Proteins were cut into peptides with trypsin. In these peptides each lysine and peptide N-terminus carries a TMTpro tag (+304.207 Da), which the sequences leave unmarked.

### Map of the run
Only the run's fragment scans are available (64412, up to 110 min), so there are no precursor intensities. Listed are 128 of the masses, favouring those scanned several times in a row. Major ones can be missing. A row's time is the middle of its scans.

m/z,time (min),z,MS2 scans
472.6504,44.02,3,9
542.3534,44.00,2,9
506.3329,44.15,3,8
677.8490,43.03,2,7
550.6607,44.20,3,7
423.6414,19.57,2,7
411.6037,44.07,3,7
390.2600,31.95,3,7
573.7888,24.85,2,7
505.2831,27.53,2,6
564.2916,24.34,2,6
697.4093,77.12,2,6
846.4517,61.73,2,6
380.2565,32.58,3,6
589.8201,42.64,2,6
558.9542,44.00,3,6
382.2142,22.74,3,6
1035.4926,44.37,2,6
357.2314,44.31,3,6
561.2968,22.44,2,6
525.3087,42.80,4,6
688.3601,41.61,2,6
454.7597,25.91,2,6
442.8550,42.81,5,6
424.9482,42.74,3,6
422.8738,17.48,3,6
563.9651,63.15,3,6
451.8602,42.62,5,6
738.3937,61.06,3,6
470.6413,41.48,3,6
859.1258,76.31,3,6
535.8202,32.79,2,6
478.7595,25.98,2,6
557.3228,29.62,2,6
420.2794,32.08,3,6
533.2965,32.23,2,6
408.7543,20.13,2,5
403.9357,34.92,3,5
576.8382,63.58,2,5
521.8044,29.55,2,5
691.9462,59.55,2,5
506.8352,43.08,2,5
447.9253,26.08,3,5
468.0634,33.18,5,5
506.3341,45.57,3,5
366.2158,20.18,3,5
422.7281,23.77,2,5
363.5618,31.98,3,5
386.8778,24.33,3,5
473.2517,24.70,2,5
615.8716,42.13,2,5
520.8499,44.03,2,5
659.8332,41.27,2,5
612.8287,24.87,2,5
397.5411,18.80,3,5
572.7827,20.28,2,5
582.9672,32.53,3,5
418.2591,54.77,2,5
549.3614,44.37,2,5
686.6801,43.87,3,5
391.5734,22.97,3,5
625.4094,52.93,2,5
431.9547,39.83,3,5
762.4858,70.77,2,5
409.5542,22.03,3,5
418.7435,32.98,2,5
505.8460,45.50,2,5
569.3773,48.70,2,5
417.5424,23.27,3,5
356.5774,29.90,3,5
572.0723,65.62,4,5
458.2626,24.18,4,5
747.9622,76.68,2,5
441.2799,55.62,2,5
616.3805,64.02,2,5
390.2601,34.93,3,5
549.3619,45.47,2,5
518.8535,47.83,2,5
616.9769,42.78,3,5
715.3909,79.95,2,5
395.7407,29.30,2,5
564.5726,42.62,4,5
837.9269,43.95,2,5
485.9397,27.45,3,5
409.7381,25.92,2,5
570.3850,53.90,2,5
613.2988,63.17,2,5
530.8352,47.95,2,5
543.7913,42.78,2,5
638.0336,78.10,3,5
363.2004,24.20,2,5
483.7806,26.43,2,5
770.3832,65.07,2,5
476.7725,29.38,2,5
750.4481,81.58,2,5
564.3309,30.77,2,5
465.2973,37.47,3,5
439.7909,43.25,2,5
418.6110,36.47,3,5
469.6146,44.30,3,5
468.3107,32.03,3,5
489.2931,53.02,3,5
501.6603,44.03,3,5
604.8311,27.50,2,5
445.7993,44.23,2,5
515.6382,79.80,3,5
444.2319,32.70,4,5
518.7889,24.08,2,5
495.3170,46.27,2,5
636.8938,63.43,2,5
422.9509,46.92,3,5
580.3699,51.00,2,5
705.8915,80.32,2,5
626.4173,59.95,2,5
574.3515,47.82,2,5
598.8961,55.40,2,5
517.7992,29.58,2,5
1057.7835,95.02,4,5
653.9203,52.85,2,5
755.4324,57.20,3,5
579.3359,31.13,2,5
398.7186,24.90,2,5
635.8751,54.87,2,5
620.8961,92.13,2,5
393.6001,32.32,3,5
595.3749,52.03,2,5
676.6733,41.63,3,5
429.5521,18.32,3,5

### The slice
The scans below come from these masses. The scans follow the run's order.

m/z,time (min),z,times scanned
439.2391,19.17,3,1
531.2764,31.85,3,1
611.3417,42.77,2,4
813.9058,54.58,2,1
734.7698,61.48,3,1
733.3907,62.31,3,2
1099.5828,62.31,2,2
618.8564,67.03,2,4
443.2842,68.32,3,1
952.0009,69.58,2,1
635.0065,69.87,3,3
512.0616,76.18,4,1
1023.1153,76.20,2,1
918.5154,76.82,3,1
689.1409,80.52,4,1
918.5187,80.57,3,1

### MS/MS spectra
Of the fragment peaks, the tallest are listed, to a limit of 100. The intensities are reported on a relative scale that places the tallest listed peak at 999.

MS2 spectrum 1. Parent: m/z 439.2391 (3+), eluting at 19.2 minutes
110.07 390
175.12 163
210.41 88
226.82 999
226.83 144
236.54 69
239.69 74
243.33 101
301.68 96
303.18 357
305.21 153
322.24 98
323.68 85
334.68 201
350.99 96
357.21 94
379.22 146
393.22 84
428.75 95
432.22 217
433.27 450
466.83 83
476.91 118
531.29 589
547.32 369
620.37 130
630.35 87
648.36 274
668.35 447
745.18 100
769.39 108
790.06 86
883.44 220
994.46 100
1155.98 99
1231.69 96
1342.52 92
Best candidate: QNTHVEQR
Est. probability: 0.99
Fragment annotation: {"immonium H": 110.07, "y1": 175.12, "y2": 303.18, "cleaved tag": 305.21, "y5 2+": 334.68, "b4 2+": 393.22, "y3": 432.22, "b1": 433.27, "y4": 531.29, "b2": 547.32, "a3": 620.37, "b3-H2O": 630.35, "b3": 648.36, "y5": 668.35, "y6": 769.39, "y7": 883.44}

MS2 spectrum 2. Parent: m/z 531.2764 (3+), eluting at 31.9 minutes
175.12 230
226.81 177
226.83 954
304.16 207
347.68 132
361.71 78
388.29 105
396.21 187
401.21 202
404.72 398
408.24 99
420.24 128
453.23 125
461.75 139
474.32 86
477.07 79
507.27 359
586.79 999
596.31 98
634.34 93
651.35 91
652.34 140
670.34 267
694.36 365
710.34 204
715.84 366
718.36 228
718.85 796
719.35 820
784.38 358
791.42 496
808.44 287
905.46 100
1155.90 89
Best candidate: DSYNPPGRPER
Est. probability: 0.99
Fragment annotation: {"y1": 175.12, "y2": 304.16, "y6-NH3 2+": 347.68, "y7-NH3 2+": 396.21, "y3": 401.21, "y7 2+": 404.72, "int(PPGR)": 408.24, "b1": 420.24, "y8-NH3 2+": 453.23, "y8 2+": 461.75, "b2": 507.27, "y10 2+": 586.79, "b8 2+": 596.31, "b3": 670.34, "y6-NH3": 694.36, "b4": 784.38, "y7-NH3": 791.42, "y7": 808.44, "y8-NH3": 905.46}

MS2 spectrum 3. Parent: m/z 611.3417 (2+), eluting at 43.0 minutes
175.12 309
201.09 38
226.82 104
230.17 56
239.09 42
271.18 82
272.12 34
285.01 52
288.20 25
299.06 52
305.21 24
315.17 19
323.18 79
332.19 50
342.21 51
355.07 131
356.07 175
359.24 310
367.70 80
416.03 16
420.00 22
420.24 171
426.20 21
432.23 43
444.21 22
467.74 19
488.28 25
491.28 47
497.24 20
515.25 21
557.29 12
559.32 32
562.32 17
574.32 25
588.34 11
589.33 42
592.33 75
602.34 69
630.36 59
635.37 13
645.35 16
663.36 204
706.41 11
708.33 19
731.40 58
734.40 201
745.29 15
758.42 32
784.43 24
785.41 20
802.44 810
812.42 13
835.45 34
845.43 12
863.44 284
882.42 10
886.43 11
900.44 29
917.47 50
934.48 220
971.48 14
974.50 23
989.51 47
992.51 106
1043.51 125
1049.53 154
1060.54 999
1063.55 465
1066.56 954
Best candidate: DATAAEALR
Est. probability: 0.99
Fragment annotation: {"y1": 175.12, "int(AE)": 201.09, "y2-NH3": 271.18, "int(AAE)": 272.12, "y2": 288.20, "cleaved tag": 305.21, "int(ATAA)": 315.17, "y3-NH3": 342.21, "y3": 359.24, "b1": 420.24, "y4": 488.28, "b2": 491.28, "y5": 559.32, "b3-H2O": 574.32, "b3": 592.33, "parent-H2O 2+": 602.34, "y6": 630.36, "a4": 635.37, "b4-H2O": 645.35, "b4": 663.36, "a5": 706.41, "y7": 731.40, "b5": 734.40, "y8-H2O": 784.43, "y8-NH3": 785.41, "y8": 802.44, "a6": 835.45, "b6-H2O": 845.43, "b6": 863.44, "b7": 934.48}

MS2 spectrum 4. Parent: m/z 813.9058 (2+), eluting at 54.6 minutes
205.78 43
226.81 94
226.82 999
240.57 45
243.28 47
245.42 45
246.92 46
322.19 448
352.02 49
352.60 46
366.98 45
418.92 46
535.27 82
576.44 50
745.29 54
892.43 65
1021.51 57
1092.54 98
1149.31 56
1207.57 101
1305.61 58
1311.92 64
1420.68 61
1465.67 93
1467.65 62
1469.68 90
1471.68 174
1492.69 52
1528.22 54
Best candidate: DDAGTGAGAGLDFR
Est. probability: 0.90
Fragment annotation: {"y2": 322.19, "b2": 535.27, "b7": 892.43, "y11": 1021.51, "y12": 1092.54, "y13": 1207.57, "b12": 1305.61}

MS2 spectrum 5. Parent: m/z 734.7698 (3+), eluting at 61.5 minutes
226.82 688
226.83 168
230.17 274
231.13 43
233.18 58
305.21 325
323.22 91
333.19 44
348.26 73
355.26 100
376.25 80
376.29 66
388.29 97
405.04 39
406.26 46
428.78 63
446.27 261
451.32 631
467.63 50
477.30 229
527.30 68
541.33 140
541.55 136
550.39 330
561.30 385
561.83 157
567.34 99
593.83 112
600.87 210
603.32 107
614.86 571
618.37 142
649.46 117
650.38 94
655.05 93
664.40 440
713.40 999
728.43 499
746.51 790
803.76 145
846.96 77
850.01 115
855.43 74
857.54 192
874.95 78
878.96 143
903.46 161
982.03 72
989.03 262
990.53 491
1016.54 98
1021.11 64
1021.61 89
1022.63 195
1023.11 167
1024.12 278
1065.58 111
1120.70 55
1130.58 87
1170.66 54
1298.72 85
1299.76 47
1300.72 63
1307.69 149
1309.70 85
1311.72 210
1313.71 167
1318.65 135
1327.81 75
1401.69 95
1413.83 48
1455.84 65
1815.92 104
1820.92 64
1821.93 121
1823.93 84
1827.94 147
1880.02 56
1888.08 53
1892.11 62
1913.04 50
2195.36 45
Best candidate: unassigned

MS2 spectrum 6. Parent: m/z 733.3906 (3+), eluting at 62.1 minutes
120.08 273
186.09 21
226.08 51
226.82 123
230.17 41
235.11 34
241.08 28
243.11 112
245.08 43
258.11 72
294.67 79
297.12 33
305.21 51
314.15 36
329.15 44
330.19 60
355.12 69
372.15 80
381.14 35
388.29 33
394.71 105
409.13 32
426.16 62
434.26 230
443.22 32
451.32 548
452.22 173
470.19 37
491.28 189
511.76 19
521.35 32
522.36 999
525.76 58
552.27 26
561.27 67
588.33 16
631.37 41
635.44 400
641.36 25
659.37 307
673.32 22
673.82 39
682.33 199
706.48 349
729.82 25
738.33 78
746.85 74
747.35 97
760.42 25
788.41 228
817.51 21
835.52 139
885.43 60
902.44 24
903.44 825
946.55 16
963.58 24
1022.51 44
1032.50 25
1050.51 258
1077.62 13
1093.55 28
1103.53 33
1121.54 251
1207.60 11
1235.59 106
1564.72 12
Best candidate: EGPAEDFANQEAIAK
Est. probability: 0.99
Fragment annotation: {"immonium F": 120.08, "int(AN)": 186.09, "int(NQ)": 243.11, "int(ED)": 245.08, "int(QE)": 258.11, "cleaved tag": 305.21, "int(ANQ)": 314.15, "int(QEA)": 329.15, "int(NQE)": 372.15, "b1": 434.26, "y1": 451.32, "b2": 491.28, "y2": 522.36, "b3": 588.33, "a4": 631.37, "y3": 635.44, "b4-H2O": 641.36, "b4": 659.37, "y4": 706.48, "a5": 760.42, "b5": 788.41, "y5-H2O": 817.51, "y5": 835.52, "b6-H2O": 885.43, "b6": 903.44, "y6-NH3": 946.55, "y6": 963.58, "a7": 1022.51, "b7-H2O": 1032.50, "b7": 1050.51, "y7": 1077.62, "a8": 1093.55, "b8-H2O": 1103.53, "b8": 1121.54, "b9": 1235.59}

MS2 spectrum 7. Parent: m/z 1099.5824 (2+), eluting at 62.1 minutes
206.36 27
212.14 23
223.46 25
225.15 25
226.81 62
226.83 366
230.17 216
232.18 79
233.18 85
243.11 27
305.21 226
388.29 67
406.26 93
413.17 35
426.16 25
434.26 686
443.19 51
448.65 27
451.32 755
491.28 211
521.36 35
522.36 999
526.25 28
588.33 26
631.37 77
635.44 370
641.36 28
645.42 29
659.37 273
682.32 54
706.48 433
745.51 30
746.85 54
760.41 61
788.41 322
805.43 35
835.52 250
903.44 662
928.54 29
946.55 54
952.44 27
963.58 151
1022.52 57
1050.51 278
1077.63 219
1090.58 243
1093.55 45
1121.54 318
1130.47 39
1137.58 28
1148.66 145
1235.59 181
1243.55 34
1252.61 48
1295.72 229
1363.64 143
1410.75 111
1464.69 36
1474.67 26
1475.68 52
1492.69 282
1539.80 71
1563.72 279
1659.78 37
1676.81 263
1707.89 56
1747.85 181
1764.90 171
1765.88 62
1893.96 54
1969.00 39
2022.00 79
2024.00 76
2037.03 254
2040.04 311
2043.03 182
The same neutral mass as scan 6, in a different charge state and at about the same time. Shared peaks include scan 6's b9, y1, y2, y3, y4, y5, y6 and y7.
Best candidate: EGPAEDFANQEAIAK
Est. probability: 0.99
Fragment annotation: {"int(NQ)": 243.11, "cleaved tag": 305.21, "a1": 406.26, "int(PAED)": 413.17, "b1": 434.26, "int(ANQE)": 443.19, "y1": 451.32, "b2": 491.28, "y2": 522.36, "b3": 588.33, "a4": 631.37, "y3": 635.44, "b4-H2O": 641.36, "b4": 659.37, "y4": 706.48, "a5": 760.41, "b5": 788.41, "y5": 835.52, "b6": 903.44, "y6-NH3": 946.55, "y6": 963.58, "a7": 1022.52, "b7": 1050.51, "y7": 1077.63, "parent-H2O 2+": 1090.58, "a8": 1093.55, "b8": 1121.54, "y8": 1148.66, "b9": 1235.59, "y9": 1295.72, "b10": 1363.64, "y10": 1410.75, "a11": 1464.69, "b11-H2O": 1474.67, "b11": 1492.69, "y11": 1539.80, "b12": 1563.72, "b13-NH3": 1659.78, "b13": 1676.81, "y13": 1707.89, "b14": 1747.85, "y14": 1764.90}

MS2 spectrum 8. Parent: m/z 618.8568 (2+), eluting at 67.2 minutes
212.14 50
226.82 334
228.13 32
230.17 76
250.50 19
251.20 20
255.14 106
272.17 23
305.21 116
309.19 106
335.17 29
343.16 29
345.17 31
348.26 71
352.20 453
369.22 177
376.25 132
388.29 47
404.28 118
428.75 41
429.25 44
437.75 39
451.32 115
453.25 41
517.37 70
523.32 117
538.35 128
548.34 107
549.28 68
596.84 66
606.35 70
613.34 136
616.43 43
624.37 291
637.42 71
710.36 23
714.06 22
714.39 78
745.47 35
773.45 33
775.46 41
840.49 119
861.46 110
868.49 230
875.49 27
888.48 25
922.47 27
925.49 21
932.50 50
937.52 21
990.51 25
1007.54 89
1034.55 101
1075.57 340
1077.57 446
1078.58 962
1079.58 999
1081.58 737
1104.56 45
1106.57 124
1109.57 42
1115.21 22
Best candidate: AFTPFPPR
Est. probability: 0.99
Fragment annotation: {"y2-NH3": 255.14, "y2": 272.17, "cleaved tag": 305.21, "a1": 348.26, "y3-NH3": 352.20, "y3": 369.22, "b1": 376.25, "b2": 523.32, "b3-H2O": 606.35, "y5": 613.34, "b3": 624.37, "y6": 714.39, "a5": 840.49, "y7": 861.46, "b5": 868.49}

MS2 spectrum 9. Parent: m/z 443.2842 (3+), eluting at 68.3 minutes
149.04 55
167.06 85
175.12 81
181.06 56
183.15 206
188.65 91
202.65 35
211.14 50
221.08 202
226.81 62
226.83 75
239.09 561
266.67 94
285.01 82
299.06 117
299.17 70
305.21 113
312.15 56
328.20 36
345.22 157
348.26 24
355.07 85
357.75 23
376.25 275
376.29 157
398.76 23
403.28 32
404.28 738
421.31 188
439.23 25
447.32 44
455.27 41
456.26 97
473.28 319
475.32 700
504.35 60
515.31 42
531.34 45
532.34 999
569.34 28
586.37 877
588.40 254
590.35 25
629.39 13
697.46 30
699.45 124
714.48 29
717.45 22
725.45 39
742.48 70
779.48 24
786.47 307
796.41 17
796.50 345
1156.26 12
Best candidate: VQPIIQGLR
Est. probability: 0.99
Fragment annotation: {"y1": 175.12, "int(PI-CO)": 183.15, "int(PI)": 211.14, "int(IQG)": 299.17, "cleaved tag": 305.21, "y3-NH3": 328.20, "y3": 345.22, "a1": 376.29, "y7 2+": 398.76, "b1": 404.28, "y4-H2O": 455.27, "y4-NH3": 456.26, "y4": 473.28, "a2": 504.35, "b2-NH3": 515.31, "b2": 532.34, "y5-NH3": 569.34, "y5": 586.37, "b3": 629.39, "y6": 699.45, "a4": 714.48, "b4-NH3": 725.45, "b4": 742.48, "y7-NH3": 779.48, "y7": 796.50}

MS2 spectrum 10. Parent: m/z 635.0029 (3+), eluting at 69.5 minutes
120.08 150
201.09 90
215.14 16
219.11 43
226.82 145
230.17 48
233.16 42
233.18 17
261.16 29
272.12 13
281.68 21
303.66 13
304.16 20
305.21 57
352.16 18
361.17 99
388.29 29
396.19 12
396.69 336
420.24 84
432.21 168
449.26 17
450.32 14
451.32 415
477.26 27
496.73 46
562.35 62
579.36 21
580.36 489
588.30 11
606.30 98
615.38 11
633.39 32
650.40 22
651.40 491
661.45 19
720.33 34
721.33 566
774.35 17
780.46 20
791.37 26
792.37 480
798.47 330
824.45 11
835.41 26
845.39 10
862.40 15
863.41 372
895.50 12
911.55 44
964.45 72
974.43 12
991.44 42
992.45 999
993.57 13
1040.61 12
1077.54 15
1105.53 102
Best candidate: DGEDAAEIFAEK
Est. probability: 0.99
Fragment annotation: {"immonium F": 120.08, "int(AE)": 201.09, "int(FA)": 219.11, "int(IF-CO)": 233.16, "int(IF)": 261.16, "int(AAE)": 272.12, "y2-H2O 2+": 281.68, "cleaved tag": 305.21, "b1": 420.24, "y1": 451.32, "b2": 477.26, "y2-H2O": 562.35, "y2": 580.36, "b3-H2O": 588.30, "b3": 606.30, "y3-H2O": 633.39, "y3": 651.40, "b4": 721.33, "b5-H2O": 774.35, "y4-H2O": 780.46, "b5": 792.37, "y4": 798.47, "a6": 835.41, "b6-H2O": 845.39, "b6": 863.41, "y5": 911.55, "a7": 964.45, "b7-H2O": 974.43, "b7": 992.45, "a8": 1077.54, "b8": 1105.53}

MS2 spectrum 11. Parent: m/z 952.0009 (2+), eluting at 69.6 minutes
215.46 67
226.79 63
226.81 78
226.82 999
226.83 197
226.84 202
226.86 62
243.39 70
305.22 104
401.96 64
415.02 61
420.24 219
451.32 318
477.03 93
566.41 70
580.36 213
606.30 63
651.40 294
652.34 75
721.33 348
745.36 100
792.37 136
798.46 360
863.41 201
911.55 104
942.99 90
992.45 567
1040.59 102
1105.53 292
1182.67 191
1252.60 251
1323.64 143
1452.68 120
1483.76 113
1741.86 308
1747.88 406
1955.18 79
The same neutral mass as scan 10, at another charge and at about the same time. Shared peaks include that scan's b6, b7, b8, y1, y2, y3, y4 and y5.
Best candidate: DGEDAAEIFAEK
Est. probability: 0.99
Fragment annotation: {"cleaved tag": 305.22, "b1": 420.24, "y1": 451.32, "y2": 580.36, "b3": 606.30, "y3": 651.40, "b4": 721.33, "b5": 792.37, "y4": 798.46, "b6": 863.41, "y5": 911.55, "parent-H2O 2+": 942.99, "b7": 992.45, "y6": 1040.59, "b8": 1105.53, "y8": 1182.67, "b9": 1252.60, "b10": 1323.64, "b11": 1452.68, "y11": 1483.76}

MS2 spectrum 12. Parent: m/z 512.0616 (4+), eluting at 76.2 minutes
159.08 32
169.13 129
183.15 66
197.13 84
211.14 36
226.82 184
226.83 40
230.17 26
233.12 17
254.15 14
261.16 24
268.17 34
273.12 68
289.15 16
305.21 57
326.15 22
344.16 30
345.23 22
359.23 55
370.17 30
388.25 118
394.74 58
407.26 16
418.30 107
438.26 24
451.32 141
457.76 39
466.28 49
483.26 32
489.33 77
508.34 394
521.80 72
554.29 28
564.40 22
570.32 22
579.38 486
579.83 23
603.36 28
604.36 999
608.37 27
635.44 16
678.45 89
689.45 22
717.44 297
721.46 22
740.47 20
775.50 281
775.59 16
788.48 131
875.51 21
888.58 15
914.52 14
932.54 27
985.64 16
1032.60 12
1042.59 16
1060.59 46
Best candidate: LADIASGQPLPVAGK
Est. probability: 0.99
Fragment annotation: {"int(AS)": 159.08, "int(PV-CO)": 169.13, "int(PL-CO)": 183.15, "int(PV)": 197.13, "int(PL)": 211.14, "int(PVA)": 268.17, "int(SGQ)": 273.12, "cleaved tag": 305.21, "int(ASGQ)": 344.16, "int(SGQP)": 370.17, "y5 2+": 388.25, "int(PLPV)": 407.26, "b1": 418.30, "y1": 451.32, "b2": 489.33, "y2": 508.34, "y3": 579.38, "b3": 604.36, "y4": 678.45, "a4": 689.45, "b4": 717.44, "y5": 775.50, "b5": 788.48, "b6": 875.51, "y6": 888.58, "b7-H2O": 914.52, "b7": 932.54, "y7": 985.64, "a8": 1032.60, "b8-H2O": 1042.59, "b8": 1060.59}

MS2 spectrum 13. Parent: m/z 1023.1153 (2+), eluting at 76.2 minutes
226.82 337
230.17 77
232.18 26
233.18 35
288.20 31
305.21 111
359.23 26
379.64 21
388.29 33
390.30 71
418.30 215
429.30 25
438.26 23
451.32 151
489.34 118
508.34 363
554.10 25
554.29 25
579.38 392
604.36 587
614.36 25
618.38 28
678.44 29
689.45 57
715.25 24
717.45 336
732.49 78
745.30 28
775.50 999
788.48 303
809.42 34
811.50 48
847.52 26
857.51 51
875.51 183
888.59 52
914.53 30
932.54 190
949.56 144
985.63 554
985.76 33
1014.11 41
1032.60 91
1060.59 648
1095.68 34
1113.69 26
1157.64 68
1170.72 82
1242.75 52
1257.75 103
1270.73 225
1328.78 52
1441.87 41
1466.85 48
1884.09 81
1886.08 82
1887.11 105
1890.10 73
Same neutral mass as scan 12, in a different charge state and at about the same time. The peaks in common include scan 12's b8, y1, y2, y3, y4, y5, y6 and y7.
Best candidate: LADIASGQPLPVAGK
Est. probability: 0.99
Fragment annotation: {"cleaved tag": 305.21, "a1": 390.30, "b1": 418.30, "y1": 451.32, "b2": 489.34, "y2": 508.34, "y3": 579.38, "b3": 604.36, "y4": 678.44, "a4": 689.45, "b4": 717.45, "y5": 775.50, "b5": 788.48, "a6": 847.52, "b6-H2O": 857.51, "b6": 875.51, "y6": 888.59, "b7-H2O": 914.53, "b7": 932.54, "y7": 985.63, "parent-H2O 2+": 1014.11, "a8": 1032.60, "b8": 1060.59, "y8": 1113.69, "b9": 1157.64, "y9": 1170.72, "y10": 1257.75, "b10": 1270.73, "y11": 1328.78, "y12": 1441.87, "b12": 1466.85}

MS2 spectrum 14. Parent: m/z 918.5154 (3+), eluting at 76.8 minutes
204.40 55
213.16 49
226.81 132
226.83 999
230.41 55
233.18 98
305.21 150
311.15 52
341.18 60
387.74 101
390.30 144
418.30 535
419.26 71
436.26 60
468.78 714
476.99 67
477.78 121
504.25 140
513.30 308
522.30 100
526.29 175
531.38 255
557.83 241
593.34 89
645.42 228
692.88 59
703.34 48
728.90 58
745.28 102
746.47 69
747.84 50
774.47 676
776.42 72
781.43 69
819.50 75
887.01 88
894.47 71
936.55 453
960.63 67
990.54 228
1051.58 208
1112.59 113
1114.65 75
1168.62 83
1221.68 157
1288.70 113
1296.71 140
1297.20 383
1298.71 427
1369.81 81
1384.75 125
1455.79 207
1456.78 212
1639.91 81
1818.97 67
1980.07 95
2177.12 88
Best candidate: IINEPTAAALAYGLDKGTGNR
Est. probability: 0.99
Fragment annotation: {"cleaved tag": 305.21, "int(PTAA)": 341.18, "a1": 390.30, "b1": 418.30, "y6 2+": 468.78, "y5": 504.25, "y7 2+": 526.29, "b2": 531.38, "b3": 645.42, "y10 2+": 692.88, "a4": 746.47, "b4": 774.47, "y12-NH3 2+": 776.42, "y6": 936.55, "y17 2+": 990.54, "y7": 1051.58, "b8": 1114.65, "y20 2+": 1168.62, "y9": 1221.68, "b11": 1369.81, "y10": 1384.75, "y11": 1455.79, "y11 13C": 1456.78, "y13": 1639.91, "y17": 1980.07}

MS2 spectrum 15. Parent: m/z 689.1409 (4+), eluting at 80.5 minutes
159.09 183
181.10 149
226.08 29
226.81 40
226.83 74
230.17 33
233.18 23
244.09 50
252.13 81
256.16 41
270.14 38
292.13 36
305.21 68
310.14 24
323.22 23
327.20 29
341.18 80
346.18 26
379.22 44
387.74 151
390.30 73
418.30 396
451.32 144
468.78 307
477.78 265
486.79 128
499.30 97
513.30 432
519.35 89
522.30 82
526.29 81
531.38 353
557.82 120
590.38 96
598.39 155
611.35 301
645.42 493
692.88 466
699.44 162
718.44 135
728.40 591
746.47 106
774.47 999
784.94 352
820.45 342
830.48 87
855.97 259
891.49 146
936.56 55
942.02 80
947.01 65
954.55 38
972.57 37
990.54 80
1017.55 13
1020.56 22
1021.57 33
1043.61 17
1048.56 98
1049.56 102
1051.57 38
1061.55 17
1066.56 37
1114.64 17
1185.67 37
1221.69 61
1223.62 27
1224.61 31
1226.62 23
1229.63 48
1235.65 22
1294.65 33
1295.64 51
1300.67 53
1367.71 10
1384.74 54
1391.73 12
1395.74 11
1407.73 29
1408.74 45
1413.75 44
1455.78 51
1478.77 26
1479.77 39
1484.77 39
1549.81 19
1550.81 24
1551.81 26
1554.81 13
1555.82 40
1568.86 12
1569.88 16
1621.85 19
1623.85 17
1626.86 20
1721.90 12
The same neutral mass as scan 14, at another charge, but 4 min later. Shared peaks include scan 14's y6 2+, y7, y7 2+, y9, y10, y10 2+, y11 and y17 2+.
Best candidate: IINEPTAAALAYGLDKGTGNR
Est. probability: 0.99
Fragment annotation: {"int(NE-H2O)": 226.08, "int(NE)": 244.09, "int(PTA-H2O)": 252.13, "int(AAL)": 256.16, "int(PTA)": 270.14, "int(AYG)": 292.13, "cleaved tag": 305.21, "int(AAAL)": 327.20, "int(PTAA)": 341.18, "y3": 346.18, "a1": 390.30, "b1": 418.30, "y6 2+": 468.78, "y7 2+": 526.29, "b2": 531.38, "y9 2+": 611.35, "b3": 645.42, "y10 2+": 692.88, "int(GLDK)": 718.44, "y11 2+": 728.40, "a4": 746.47, "b4": 774.47, "y12 2+": 784.94, "y13 2+": 820.45, "y14 2+": 855.97, "y15 2+": 891.49, "y6": 936.56, "y16 2+": 942.02, "b6-H2O": 954.55, "b6": 972.57, "y17 2+": 990.54, "b7": 1043.61, "y7": 1051.57, "b8": 1114.64, "b9": 1185.67, "y9": 1221.69, "y10-NH3": 1367.71, "y10": 1384.74, "y11": 1455.78, "y12": 1568.86}

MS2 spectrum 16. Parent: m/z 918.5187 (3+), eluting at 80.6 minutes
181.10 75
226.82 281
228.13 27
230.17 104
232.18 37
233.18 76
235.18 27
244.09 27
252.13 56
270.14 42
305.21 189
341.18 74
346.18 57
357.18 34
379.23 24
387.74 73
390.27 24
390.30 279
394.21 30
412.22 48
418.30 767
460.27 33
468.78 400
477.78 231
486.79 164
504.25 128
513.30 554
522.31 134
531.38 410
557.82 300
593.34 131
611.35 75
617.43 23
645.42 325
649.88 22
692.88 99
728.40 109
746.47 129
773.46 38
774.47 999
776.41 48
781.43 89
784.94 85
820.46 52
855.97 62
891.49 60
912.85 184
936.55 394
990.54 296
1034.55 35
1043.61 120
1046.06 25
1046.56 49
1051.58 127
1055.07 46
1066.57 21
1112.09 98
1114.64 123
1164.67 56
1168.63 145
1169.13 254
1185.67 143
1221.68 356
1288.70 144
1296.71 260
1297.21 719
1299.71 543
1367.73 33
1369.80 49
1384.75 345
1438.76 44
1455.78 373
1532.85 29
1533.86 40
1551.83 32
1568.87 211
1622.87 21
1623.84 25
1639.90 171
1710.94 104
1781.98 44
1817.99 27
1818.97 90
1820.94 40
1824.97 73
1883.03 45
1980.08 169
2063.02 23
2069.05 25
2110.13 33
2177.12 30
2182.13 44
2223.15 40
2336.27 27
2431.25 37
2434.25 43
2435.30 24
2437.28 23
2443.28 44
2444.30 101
The same neutral mass as scan 15, in a different charge state and at about the same time. The peaks in common include scan 15's y11, y11 2+, y12, y12 2+, y13 2+, y14 2+, y15 2+ and y17 2+.
Best candidate: IINEPTAAALAYGLDKGTGNR
Est. probability: 0.99
Fragment annotation: {"int(IN)": 228.13, "int(NE)": 244.09, "int(PTA-H2O)": 252.13, "int(PTA)": 270.14, "cleaved tag": 305.21, "int(PTAA)": 341.18, "y3": 346.18, "int(INE)": 357.18, "a1": 390.30, "int(PTAAA)": 412.22, "b1": 418.30, "y6-NH3 2+": 460.27, "y6 2+": 468.78, "y5": 504.25, "b2": 531.38, "y9 2+": 611.35, "a3": 617.43, "b3": 645.42, "y10 2+": 692.88, "y11 2+": 728.40, "a4": 746.47, "b4": 774.47, "y12 2+": 784.94, "y13 2+": 820.46, "y14 2+": 855.97, "y15 2+": 891.49, "parent-NH3 3+": 912.85, "y6": 936.55, "y17 2+": 990.54, "y7-NH3": 1034.55, "b7": 1043.61, "y18-H2O 2+": 1046.06, "y18-NH3 2+": 1046.56, "y7": 1051.58, "y18 2+": 1055.07, "y19 2+": 1112.09, "b8": 1114.64, "y8": 1164.67, "y20 2+": 1168.63, "y20 2+ 13C": 1169.13, "b9": 1185.67, "y9": 1221.68, "y10-NH3": 1367.73, "b11": 1369.80, "y10": 1384.75, "y11-NH3": 1438.76, "y11": 1455.78, "b12": 1532.85, "b12 13C": 1533.86, "y12-NH3": 1551.83, "y12": 1568.87, "y13-NH3": 1622.87, "y13": 1639.90, "y14": 1710.94, "y15": 1781.98, "b15": 1817.99, "y16": 1883.03, "y17": 1980.08, "y19": 2223.15}

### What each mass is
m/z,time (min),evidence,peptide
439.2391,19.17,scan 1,QNTHVEQR
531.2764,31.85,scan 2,DSYNPPGRPER
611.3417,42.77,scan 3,DATAAEALR
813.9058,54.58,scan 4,DDAGTGAGAGLDFR
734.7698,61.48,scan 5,no label
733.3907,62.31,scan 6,EGPAEDFANQEAIAK
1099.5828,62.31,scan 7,EGPAEDFANQEAIAK
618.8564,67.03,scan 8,AFTPFPPR
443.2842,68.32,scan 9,VQPIIQGLR
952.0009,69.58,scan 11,DGEDAAEIFAEK
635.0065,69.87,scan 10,DGEDAAEIFAEK
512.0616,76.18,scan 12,LADIASGQPLPVAGK
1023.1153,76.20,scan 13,LADIASGQPLPVAGK
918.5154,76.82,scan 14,IINEPTAAALAYGLDKGTGNR
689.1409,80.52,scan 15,IINEPTAAALAYGLDKGTGNR
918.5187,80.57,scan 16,IINEPTAAALAYGLDKGTGNR